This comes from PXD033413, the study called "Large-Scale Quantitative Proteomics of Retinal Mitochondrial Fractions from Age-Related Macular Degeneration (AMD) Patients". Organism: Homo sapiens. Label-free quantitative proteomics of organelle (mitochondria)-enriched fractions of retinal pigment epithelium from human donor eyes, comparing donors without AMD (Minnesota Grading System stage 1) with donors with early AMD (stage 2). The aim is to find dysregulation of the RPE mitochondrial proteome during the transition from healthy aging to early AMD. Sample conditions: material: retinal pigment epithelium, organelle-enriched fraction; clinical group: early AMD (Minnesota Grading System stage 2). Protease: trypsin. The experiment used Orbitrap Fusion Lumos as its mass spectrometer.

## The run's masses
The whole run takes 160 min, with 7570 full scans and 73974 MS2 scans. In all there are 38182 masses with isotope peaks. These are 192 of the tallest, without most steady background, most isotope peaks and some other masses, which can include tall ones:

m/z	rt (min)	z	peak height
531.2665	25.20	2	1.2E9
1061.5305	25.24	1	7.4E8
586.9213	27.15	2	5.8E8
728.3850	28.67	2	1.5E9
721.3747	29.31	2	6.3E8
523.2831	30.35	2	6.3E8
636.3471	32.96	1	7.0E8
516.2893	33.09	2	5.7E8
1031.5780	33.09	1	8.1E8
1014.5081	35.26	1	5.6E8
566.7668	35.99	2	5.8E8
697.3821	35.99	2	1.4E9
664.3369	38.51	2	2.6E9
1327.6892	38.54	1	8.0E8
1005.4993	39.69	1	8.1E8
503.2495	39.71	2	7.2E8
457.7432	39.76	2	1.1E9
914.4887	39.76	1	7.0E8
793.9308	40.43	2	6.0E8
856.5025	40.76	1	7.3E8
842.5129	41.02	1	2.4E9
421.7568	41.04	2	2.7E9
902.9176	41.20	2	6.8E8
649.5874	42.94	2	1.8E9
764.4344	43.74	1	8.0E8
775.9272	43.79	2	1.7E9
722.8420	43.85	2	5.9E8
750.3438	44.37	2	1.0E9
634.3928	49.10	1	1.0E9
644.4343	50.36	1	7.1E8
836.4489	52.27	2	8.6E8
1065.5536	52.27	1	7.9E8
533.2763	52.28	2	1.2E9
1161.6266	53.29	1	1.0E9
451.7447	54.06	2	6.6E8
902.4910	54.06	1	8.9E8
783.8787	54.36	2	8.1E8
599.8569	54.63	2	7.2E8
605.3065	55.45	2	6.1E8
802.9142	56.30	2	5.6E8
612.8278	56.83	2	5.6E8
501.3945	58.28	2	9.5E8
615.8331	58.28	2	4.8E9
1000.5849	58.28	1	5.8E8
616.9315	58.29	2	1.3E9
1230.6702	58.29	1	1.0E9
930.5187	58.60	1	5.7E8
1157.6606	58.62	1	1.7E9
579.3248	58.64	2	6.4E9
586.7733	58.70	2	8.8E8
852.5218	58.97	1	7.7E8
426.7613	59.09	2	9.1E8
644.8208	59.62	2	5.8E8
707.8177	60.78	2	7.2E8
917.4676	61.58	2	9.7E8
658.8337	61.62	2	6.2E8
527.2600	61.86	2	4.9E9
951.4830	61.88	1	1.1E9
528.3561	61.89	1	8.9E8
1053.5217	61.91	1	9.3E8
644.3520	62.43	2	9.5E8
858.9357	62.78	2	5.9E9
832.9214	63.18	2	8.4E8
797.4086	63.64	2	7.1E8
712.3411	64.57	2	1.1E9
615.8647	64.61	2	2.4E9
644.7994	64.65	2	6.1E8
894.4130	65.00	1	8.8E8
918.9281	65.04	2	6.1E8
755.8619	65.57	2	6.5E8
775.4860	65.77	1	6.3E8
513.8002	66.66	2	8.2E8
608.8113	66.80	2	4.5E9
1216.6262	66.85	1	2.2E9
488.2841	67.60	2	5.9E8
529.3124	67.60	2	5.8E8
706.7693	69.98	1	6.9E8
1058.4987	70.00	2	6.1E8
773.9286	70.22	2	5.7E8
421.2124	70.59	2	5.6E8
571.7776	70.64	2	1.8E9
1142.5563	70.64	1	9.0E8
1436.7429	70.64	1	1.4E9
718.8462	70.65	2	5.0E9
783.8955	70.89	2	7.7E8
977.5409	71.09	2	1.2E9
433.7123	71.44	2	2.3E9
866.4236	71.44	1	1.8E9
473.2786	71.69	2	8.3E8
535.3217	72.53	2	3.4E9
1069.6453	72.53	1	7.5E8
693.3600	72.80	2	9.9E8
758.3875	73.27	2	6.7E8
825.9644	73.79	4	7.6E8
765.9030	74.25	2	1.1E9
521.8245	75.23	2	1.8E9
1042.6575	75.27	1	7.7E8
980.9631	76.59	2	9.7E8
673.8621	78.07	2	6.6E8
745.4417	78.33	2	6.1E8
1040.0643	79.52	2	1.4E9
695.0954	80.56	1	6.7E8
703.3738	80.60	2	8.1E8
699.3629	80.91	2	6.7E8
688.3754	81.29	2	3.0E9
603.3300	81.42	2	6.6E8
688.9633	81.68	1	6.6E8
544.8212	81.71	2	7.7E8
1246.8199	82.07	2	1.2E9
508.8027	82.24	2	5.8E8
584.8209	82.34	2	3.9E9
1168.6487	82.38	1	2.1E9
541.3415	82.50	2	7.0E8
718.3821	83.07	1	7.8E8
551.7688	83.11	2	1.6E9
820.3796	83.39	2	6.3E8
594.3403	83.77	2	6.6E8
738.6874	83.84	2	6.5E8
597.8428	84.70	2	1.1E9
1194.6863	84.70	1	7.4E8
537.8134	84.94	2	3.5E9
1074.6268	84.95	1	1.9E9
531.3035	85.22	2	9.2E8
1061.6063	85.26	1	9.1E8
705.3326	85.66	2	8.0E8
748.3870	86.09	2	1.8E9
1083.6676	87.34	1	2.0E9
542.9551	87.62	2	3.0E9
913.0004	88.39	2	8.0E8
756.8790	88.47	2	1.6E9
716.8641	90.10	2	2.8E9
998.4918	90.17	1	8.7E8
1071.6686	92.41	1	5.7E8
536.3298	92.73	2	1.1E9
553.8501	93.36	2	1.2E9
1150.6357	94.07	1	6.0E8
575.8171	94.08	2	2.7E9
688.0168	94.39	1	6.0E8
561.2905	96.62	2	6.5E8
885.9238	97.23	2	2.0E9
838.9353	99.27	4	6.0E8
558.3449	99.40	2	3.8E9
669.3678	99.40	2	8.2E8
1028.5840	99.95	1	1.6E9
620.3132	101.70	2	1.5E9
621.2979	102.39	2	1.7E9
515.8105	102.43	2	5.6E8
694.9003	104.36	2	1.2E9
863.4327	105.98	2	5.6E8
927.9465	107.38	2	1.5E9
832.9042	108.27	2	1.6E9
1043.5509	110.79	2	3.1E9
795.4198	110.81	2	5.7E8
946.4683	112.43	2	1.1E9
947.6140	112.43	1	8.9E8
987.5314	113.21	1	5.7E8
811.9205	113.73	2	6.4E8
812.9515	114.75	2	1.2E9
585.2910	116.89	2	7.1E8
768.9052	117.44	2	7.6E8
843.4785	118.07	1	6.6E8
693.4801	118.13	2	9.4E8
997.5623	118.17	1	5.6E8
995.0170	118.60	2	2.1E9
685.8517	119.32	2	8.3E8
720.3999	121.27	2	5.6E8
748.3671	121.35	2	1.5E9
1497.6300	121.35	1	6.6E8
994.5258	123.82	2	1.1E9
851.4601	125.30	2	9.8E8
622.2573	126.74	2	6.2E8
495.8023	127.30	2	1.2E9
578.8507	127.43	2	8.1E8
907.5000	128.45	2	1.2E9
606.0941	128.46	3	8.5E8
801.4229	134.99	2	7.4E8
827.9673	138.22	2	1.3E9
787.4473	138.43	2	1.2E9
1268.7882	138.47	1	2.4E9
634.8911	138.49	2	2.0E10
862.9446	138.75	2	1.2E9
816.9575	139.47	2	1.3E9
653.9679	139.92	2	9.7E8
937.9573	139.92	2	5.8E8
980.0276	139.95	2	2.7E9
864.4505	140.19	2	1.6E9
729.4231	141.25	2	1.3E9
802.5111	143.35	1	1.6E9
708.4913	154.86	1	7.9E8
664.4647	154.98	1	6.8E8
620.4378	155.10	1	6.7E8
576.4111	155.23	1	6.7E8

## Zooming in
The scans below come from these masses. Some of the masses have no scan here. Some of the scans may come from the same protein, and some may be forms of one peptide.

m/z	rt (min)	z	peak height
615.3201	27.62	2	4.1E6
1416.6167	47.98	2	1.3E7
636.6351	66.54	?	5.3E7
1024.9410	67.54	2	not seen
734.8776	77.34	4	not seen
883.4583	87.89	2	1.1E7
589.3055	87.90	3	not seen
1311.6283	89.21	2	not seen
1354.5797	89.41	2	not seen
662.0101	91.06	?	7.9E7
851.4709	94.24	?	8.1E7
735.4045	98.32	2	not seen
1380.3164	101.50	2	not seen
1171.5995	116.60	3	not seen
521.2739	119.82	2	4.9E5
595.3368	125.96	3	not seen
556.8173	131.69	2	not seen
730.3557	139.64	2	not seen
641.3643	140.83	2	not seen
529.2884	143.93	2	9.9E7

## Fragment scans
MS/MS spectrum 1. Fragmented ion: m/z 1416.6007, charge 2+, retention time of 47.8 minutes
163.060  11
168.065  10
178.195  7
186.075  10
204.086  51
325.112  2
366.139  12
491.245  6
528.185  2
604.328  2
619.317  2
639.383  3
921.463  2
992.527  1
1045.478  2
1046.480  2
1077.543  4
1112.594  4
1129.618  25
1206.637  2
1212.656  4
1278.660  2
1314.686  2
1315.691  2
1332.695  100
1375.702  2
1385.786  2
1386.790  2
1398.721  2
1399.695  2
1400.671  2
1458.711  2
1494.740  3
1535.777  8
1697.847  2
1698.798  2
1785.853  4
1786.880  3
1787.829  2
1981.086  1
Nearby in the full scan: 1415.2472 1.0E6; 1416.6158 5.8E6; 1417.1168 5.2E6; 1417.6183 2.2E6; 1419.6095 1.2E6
Sequences that fit: unknown

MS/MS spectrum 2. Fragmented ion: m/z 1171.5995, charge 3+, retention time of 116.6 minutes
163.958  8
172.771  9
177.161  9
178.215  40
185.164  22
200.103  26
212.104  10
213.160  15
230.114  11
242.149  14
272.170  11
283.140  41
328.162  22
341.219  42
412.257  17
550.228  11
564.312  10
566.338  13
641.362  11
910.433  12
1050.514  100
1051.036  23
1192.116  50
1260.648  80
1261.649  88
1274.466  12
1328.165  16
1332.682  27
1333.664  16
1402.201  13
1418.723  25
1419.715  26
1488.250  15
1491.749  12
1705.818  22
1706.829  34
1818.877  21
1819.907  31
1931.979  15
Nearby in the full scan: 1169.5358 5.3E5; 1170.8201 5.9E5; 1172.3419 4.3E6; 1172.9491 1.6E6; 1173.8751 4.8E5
Sequences that fit:
- VIQAQTAFSANPANPAILSEASAPIPHD(-h2o)GNLYPR: 0.35
- something else: 0.65
From: Syntenin-1 (SDCBP, O00560), if the peptide is right
Ions assigned: 272.170 (y2), 1050.514 (y9), 1260.648 (y11), 1418.723 (y13), 1705.818 (y16), 1931.979 (y18), 213.160 (b2), 341.219 (b3), 412.257 (b4), 641.362 (b6), 185.164 (a2), 212.104 (ASA-18 internal), 230.114 (ASA internal), 283.140 (ANP internal), 328.162 (QAQ internal), 564.312 (PANPAI internal), 1261.649 (y11 M+1), 1419.715 (y13 M+1), 1706.829 (y16 M+1)

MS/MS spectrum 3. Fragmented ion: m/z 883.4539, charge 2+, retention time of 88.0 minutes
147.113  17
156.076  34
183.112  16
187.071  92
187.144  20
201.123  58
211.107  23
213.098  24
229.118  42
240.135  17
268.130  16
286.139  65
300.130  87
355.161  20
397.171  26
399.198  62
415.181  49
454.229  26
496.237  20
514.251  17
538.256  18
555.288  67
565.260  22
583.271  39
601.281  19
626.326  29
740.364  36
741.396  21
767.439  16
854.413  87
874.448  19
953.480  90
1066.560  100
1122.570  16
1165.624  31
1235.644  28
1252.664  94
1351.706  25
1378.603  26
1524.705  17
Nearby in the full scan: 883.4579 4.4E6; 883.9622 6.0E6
Sequences that fit:
- KLC(cam)ELEDFVEDLKK: 0.90
From: Sickle tail protein homolog (KIAA1217, Q5T5P2)
Ions assigned: 147.113 (y1), 1122.570 (y9), 1235.644 (y10), 1524.705 (y12), 1378.603 (b11), 626.326 (b5-18), 874.448 (precursor-18^2+)

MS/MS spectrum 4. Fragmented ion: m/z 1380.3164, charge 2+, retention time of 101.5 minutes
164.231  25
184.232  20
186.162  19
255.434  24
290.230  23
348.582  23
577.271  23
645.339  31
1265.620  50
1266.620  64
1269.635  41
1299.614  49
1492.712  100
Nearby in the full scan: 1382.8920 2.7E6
Sequences that fit: unidentified

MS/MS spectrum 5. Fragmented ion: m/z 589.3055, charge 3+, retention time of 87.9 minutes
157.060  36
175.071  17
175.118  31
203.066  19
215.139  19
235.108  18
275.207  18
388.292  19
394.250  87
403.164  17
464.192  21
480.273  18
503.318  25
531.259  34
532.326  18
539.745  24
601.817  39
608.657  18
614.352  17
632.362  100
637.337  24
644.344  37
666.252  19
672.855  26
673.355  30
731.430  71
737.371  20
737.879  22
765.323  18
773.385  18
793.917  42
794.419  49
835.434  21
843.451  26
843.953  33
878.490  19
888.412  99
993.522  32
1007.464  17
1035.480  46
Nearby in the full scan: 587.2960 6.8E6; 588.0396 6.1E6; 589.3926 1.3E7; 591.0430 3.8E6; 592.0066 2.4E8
Sequences that fit:
- KLC(cam)ELEDFVEDLKK: 0.99
From: Sickle tail protein homolog (KIAA1217, Q5T5P2)
Ions assigned: 275.207 (y2), 388.292 (y3), 503.318 (y4), 632.362 (y5), 731.430 (y6), 878.490 (y7), 993.522 (y8), 531.259 (b4), 644.344 (b5), 773.385 (b6), 888.412 (b7), 1035.480 (b8), 614.352 (y5-18), 403.164 (LC(cam)E internal)

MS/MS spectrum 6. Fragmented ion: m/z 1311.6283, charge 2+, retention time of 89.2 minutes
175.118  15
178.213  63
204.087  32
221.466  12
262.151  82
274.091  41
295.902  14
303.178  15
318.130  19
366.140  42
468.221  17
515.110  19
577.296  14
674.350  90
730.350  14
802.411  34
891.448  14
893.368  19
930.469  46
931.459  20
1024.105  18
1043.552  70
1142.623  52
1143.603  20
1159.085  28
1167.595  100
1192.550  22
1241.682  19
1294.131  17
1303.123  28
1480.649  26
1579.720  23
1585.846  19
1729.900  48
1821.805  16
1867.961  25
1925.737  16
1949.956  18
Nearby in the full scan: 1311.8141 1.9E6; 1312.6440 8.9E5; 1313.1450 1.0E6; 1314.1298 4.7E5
Sequences that fit:
- (ac)-MDPQNQHGSGSSLVVIQQPSLDSR: 0.99
From: Protein sprouty homolog 1 (SPRY1, O43609)
Ions assigned: 175.118 (y1), 262.151 (y2), 577.296 (y5), 674.350 (y6), 802.411 (y7), 930.469 (y8), 1043.552 (y9), 1142.623 (y10), 1241.682 (y11), 1585.846 (y15), 1729.900 (y17), 1167.595 (y22^2+), 893.368 (b7), 1480.649 (b14), 1579.720 (b15), 1159.085 (y22-17^2+), 1303.123 (precursor-17^2+), 468.221 (PQNQ internal)

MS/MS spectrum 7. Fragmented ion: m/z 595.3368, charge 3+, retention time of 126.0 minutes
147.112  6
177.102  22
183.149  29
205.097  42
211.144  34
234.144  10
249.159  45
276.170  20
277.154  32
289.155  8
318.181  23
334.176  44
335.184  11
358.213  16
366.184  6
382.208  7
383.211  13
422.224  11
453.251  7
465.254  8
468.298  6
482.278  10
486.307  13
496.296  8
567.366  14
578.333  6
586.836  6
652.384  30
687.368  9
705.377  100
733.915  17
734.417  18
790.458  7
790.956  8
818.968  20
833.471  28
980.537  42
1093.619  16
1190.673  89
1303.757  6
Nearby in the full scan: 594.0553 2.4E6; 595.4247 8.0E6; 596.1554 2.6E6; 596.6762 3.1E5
Sequences that fit:
- FGLYLPLFKPSVSTSK: 0.99
From: Electrogenic aspartate/glutamate antiporter SLC25A13, mitochondrial (SLC25A13, Q9UJS0)
Ions assigned: 147.112 (y1), 234.144 (y2), 422.224 (y4), 705.377 (y7), 833.471 (y8), 980.537 (y9), 1093.619 (y10), 1190.673 (y11), 1303.757 (y12), 652.384 (y12^2+), 733.915 (y13^2+), 790.458 (y14^2+), 818.968 (y15^2+), 205.097 (b2), 318.181 (b3), 687.368 (y7-18), 586.836 (y11-18^2+), 177.102 (a2), 183.149 (LP-28 internal), 211.144 (LP internal), 249.159 (LY-28 internal), 276.170 (FK internal), 277.154 (LY internal), 334.176 (GLY internal), 358.213 (PLF internal), 486.307 (PLFK internal), 734.417 (y13^2+ M+1), 790.956 (y14^2+ M+1)

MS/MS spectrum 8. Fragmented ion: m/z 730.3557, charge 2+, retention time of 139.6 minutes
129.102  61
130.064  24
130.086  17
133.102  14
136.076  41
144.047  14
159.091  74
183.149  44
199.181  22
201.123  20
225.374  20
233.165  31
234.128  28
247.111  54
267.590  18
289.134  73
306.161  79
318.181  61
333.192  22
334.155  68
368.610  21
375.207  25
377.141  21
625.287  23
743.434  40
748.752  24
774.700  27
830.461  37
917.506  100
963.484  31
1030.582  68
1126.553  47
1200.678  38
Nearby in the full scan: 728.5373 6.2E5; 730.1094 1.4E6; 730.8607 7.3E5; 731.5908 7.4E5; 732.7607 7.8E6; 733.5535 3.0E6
Sequences that fit:
- WFYIDFGGVKPM: 0.75
- something else: 0.25
From: Electrogenic aspartate/glutamate antiporter SLC25A13, mitochondrial (SLC25A13, Q9UJS0), if the peptide is right
Ions assigned: 247.111 (y2), 375.207 (y3), 963.484 (y9), 1126.553 (y10), 334.155 (b2), 306.161 (a2), 136.076 (immonium Y), 159.091 (immonium W)

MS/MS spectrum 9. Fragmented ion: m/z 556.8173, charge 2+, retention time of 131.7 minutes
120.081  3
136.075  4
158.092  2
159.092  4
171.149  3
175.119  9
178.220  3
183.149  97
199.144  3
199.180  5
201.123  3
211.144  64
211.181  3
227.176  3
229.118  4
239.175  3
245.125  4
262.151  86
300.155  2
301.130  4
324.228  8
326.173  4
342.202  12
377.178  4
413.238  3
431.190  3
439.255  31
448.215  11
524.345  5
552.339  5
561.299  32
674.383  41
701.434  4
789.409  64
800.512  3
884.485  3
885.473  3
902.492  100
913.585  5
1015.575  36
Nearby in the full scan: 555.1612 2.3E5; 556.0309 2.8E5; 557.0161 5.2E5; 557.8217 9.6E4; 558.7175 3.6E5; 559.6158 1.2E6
Sequences that fit:
- PLLDILADSR: 0.99
From: Mannosyl-oligosaccharide glucosidase (MOGS, Q13724)
Ions assigned: 175.119 (y1), 262.151 (y2), 377.178 (y3), 448.215 (y4), 561.299 (y5), 674.383 (y6), 789.409 (y7), 902.492 (y8), 1015.575 (y9), 211.144 (b2), 324.228 (b3), 439.255 (b4), 552.339 (b5), 158.092 (y1-17), 245.125 (y2-17), 431.190 (y4-17), 884.485 (y8-18), 885.473 (y8-17), 183.149 (a2), 524.345 (a5), 199.180 (LL-28 internal), 201.123 (LD-28 internal), 227.176 (LL internal), 229.118 (LD internal), 300.155 (LAD internal), 342.202 (LLD internal), 413.238 (DILA internal)

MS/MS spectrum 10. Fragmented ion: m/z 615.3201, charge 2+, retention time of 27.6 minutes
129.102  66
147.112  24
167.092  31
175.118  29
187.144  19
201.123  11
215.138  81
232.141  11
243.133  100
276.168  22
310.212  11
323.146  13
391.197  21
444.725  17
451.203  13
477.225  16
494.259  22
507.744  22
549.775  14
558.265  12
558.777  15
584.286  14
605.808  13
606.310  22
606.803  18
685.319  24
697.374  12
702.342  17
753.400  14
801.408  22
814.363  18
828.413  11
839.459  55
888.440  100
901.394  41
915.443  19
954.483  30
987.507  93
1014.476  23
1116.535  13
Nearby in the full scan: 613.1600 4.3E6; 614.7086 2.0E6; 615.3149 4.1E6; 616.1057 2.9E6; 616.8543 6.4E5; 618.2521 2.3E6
Sequences that fit:
- ELVHM(ox)ISWAK: 0.35
- something else: 0.65
From: Estrogen receptor beta (ESR2, Q92731), if the peptide is right
Ions assigned: 147.112 (y1), 888.440 (y7), 444.725 (y7^2+), 987.507 (y8), 494.259 (y8^2+), 243.133 (b2), 129.102 (y1-18), 201.123 (y2-17), 215.138 (a2), 606.310 (precursor-18^2+), 606.803 (precursor-17^2+)

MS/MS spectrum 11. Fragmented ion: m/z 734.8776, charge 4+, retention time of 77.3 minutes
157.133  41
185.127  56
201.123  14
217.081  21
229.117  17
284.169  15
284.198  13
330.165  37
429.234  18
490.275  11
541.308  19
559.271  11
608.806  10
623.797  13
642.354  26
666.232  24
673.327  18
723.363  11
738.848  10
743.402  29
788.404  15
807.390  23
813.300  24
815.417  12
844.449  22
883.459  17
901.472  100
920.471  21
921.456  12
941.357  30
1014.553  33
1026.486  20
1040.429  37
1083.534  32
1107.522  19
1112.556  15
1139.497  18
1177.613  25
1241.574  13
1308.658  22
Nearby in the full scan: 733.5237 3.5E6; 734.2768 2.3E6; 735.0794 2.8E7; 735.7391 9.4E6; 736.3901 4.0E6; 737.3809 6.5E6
Sequences that fit:
- LAVETAQGLDGHSHLVMYLGTTTGSLHK: 0.90
From: Semaphorin-4A (SEMA4A, Q9H3S1)
Ions assigned: 284.169 (y2), 541.308 (y5), 642.354 (y6), 743.402 (y7), 844.449 (y8), 901.472 (y9), 1014.553 (y10), 1177.613 (y11), 1308.658 (y12), 1112.556 (y21^2+), 185.127 (b2), 284.198 (b3), 883.459 (y9-18), 157.133 (a2), 201.123 (SL internal), 229.117 (VE internal), 330.165 (VET internal)

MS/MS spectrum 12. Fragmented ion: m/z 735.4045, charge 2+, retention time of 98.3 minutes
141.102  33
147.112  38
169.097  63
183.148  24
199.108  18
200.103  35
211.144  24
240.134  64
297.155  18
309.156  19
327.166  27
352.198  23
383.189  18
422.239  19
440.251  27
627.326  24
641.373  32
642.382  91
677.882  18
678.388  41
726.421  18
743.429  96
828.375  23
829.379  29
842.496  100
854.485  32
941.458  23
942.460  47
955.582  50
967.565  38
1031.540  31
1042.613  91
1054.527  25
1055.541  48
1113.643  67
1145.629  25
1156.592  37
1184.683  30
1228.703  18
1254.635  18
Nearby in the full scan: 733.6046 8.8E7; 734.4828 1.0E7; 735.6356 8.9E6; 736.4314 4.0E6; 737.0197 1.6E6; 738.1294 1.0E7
Sequences that fit:
- GMPAASLVTPADVIK: 0.99
From: Electrogenic aspartate/glutamate antiporter SLC25A13, mitochondrial (SLC25A13, Q9UJS0)
Ions assigned: 147.112 (y1), 642.382 (y6), 743.429 (y7), 842.496 (y8), 955.582 (y9), 1042.613 (y10), 1113.643 (y11), 1184.683 (y12), 641.373 (y13^2+), 240.134 (PAA internal), 327.166 (PAAS internal), 383.189 (PADV internal), 440.251 (PAASL internal)

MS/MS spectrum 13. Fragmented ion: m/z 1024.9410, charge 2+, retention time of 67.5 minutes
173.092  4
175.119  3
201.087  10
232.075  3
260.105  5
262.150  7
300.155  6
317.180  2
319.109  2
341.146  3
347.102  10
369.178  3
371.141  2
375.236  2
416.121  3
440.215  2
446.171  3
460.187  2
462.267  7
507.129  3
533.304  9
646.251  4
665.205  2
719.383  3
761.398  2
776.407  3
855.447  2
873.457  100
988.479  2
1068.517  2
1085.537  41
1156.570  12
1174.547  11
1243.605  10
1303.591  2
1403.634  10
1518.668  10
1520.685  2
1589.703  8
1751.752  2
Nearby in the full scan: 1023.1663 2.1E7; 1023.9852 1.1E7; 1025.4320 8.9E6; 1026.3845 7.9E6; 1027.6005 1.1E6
Sequences that fit:
- AEVC(cam)ADC(cam)SAPDPGWASISR: 0.99
From: ARF GTPase-activating protein GIT1 (GIT1, Q9Y2X7)
Ions assigned: 175.119 (y1), 262.150 (y2), 375.236 (y3), 462.267 (y4), 533.304 (y5), 719.383 (y6), 776.407 (y7), 873.457 (y8), 988.479 (y9), 1085.537 (y10), 1156.570 (y11), 1243.605 (y12), 1403.634 (y13), 1518.668 (y14), 1589.703 (y15), 201.087 (b2), 300.155 (b3), 460.187 (b4), 646.251 (b6), 855.447 (y8-18), 1068.517 (y10-17), 173.092 (a2), 232.075 (C(cam)A internal), 260.105 (VC(cam) internal), 319.109 (C(cam)SA internal), 347.102 (C(cam)AD internal), 446.171 (VC(cam)AD internal), 507.129 (C(cam)ADC(cam) internal)

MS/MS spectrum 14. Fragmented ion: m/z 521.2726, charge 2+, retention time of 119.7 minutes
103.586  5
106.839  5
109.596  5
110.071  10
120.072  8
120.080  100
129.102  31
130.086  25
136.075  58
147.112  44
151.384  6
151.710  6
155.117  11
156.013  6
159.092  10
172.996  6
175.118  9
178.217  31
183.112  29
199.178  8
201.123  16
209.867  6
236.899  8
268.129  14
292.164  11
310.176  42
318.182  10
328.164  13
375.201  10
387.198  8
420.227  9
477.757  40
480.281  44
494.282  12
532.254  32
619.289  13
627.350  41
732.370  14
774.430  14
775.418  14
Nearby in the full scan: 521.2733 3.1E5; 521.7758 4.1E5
Sequences that fit:
- D(-h2o)LGFFGIYK: 0.85
- something else: 0.15
From: Electrogenic aspartate/glutamate antiporter SLC25A13, mitochondrial (SLC25A13, Q9UJS0)
Ions assigned: 147.112 (y1), 310.176 (y2), 480.281 (y4), 627.350 (y5), 268.129 (b3), 619.289 (b6), 732.370 (b7), 129.102 (y1-18), 130.086 (y1-17), 292.164 (y2-18), 183.112 (a2), 318.182 (LGF internal), 120.080 (immonium F), 136.075 (immonium Y)

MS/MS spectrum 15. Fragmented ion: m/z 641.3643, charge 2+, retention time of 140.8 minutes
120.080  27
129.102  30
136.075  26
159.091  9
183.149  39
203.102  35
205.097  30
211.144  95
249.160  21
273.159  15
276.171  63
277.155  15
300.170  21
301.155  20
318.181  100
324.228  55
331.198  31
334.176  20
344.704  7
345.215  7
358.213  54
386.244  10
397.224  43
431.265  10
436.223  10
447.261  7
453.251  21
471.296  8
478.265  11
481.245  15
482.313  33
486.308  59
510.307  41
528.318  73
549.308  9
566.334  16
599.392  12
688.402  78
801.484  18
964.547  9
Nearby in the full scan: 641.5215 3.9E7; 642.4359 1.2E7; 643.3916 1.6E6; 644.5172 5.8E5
Compared with scan 7, the neutral mass is about 502.27 Da lighter. Shared peaks include scan 7's b2 and b3. Moved by the same mass: scan 7's y7 to 203.102 (y2 here), y8 to 331.198 (y3 here), y9 to 478.265 (y4 here), y11 to 688.402 (y6 here), y12 to 801.484 (y7 here).
Sequences that fit:
- FGLYLPLFKPS: 0.99
From: Electrogenic aspartate/glutamate antiporter SLC25A13, mitochondrial (SLC25A13, Q9UJS0)
Ions assigned: 203.102 (y2), 331.198 (y3), 478.265 (y4), 688.402 (y6), 344.704 (y6^2+), 801.484 (y7), 964.547 (y8), 205.097 (b2), 318.181 (b3), 481.245 (b4), 300.170 (b3-18), 453.251 (a4), 324.228 (LPL internal), 334.176 (GLY internal), 358.213 (PLF internal), 447.261 (GLYL internal), 471.296 (LPLF internal), 486.308 (PLFK internal), 120.080 (immonium F), 136.075 (immonium Y)

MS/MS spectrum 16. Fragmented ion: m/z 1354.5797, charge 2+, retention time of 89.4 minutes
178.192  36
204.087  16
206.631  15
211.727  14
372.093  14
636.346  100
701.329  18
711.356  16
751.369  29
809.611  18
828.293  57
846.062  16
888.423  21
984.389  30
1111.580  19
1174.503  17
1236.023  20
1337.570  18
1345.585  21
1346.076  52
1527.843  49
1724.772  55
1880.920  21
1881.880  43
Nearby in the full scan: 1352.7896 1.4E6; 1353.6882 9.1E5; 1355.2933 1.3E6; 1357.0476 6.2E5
Sequences that fit:
- HTC(cam)EQGDGVGPYGWEFHDGLSFGR: 0.60
- something else: 0.40
From: Mannosyl-oligosaccharide glucosidase (MOGS, Q13724), if the peptide is right
Ions assigned: 636.346 (y6), 751.369 (y7), 888.423 (y8), 1724.772 (y15), 828.293 (b7), 984.389 (b9), 1345.585 (precursor-18^2+), 1346.076 (precursor-17^2+)

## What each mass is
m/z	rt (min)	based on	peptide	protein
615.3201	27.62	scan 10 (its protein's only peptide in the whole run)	ELVHM(ox)ISWAK (only a guess)	ESR2, if the peptide is right (rests on one peptide)
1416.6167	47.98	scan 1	unknown	-
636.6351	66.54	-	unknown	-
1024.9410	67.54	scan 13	AEVC(cam)ADC(cam)SAPDPGWASISR	GIT1
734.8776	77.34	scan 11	LAVETAQGLDGHSHLVMYLGTTTGSLHK	SEMA4A
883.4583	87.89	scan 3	KLC(cam)ELEDFVEDLKK	KIAA1217
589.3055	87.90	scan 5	KLC(cam)ELEDFVEDLKK	KIAA1217
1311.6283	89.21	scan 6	(ac)-MDPQNQHGSGSSLVVIQQPSLDSR	SPRY1
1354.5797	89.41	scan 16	HTC(cam)EQGDGVGPYGWEFHDGLSFGR (uncertain)	MOGS, if the peptide is right
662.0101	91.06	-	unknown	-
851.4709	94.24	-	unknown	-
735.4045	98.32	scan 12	GMPAASLVTPADVIK	SLC25A13
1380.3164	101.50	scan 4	unknown	-
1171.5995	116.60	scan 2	VIQAQTAFSANPANPAILSEASAPIPHD(-h2o)GNLYPR (only a guess)	SDCBP, if the peptide is right
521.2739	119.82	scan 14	D(-h2o)LGFFGIYK	SLC25A13
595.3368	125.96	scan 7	FGLYLPLFKPSVSTSK	SLC25A13
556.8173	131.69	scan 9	PLLDILADSR	MOGS
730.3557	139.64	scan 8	WFYIDFGGVKPM (uncertain)	SLC25A13, if the peptide is right
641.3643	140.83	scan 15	FGLYLPLFKPS	SLC25A13
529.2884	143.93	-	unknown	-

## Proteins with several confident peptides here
- Scans 7, 12, 14 and 15: 4 peptides of Electrogenic aspartate/glutamate antiporter SLC25A13, mitochondrial (SLC25A13, Q9UJS0). These scans cover residues 476-484, 531-545 and 654-669 of its 675 residues. Scan 8 may belong here too.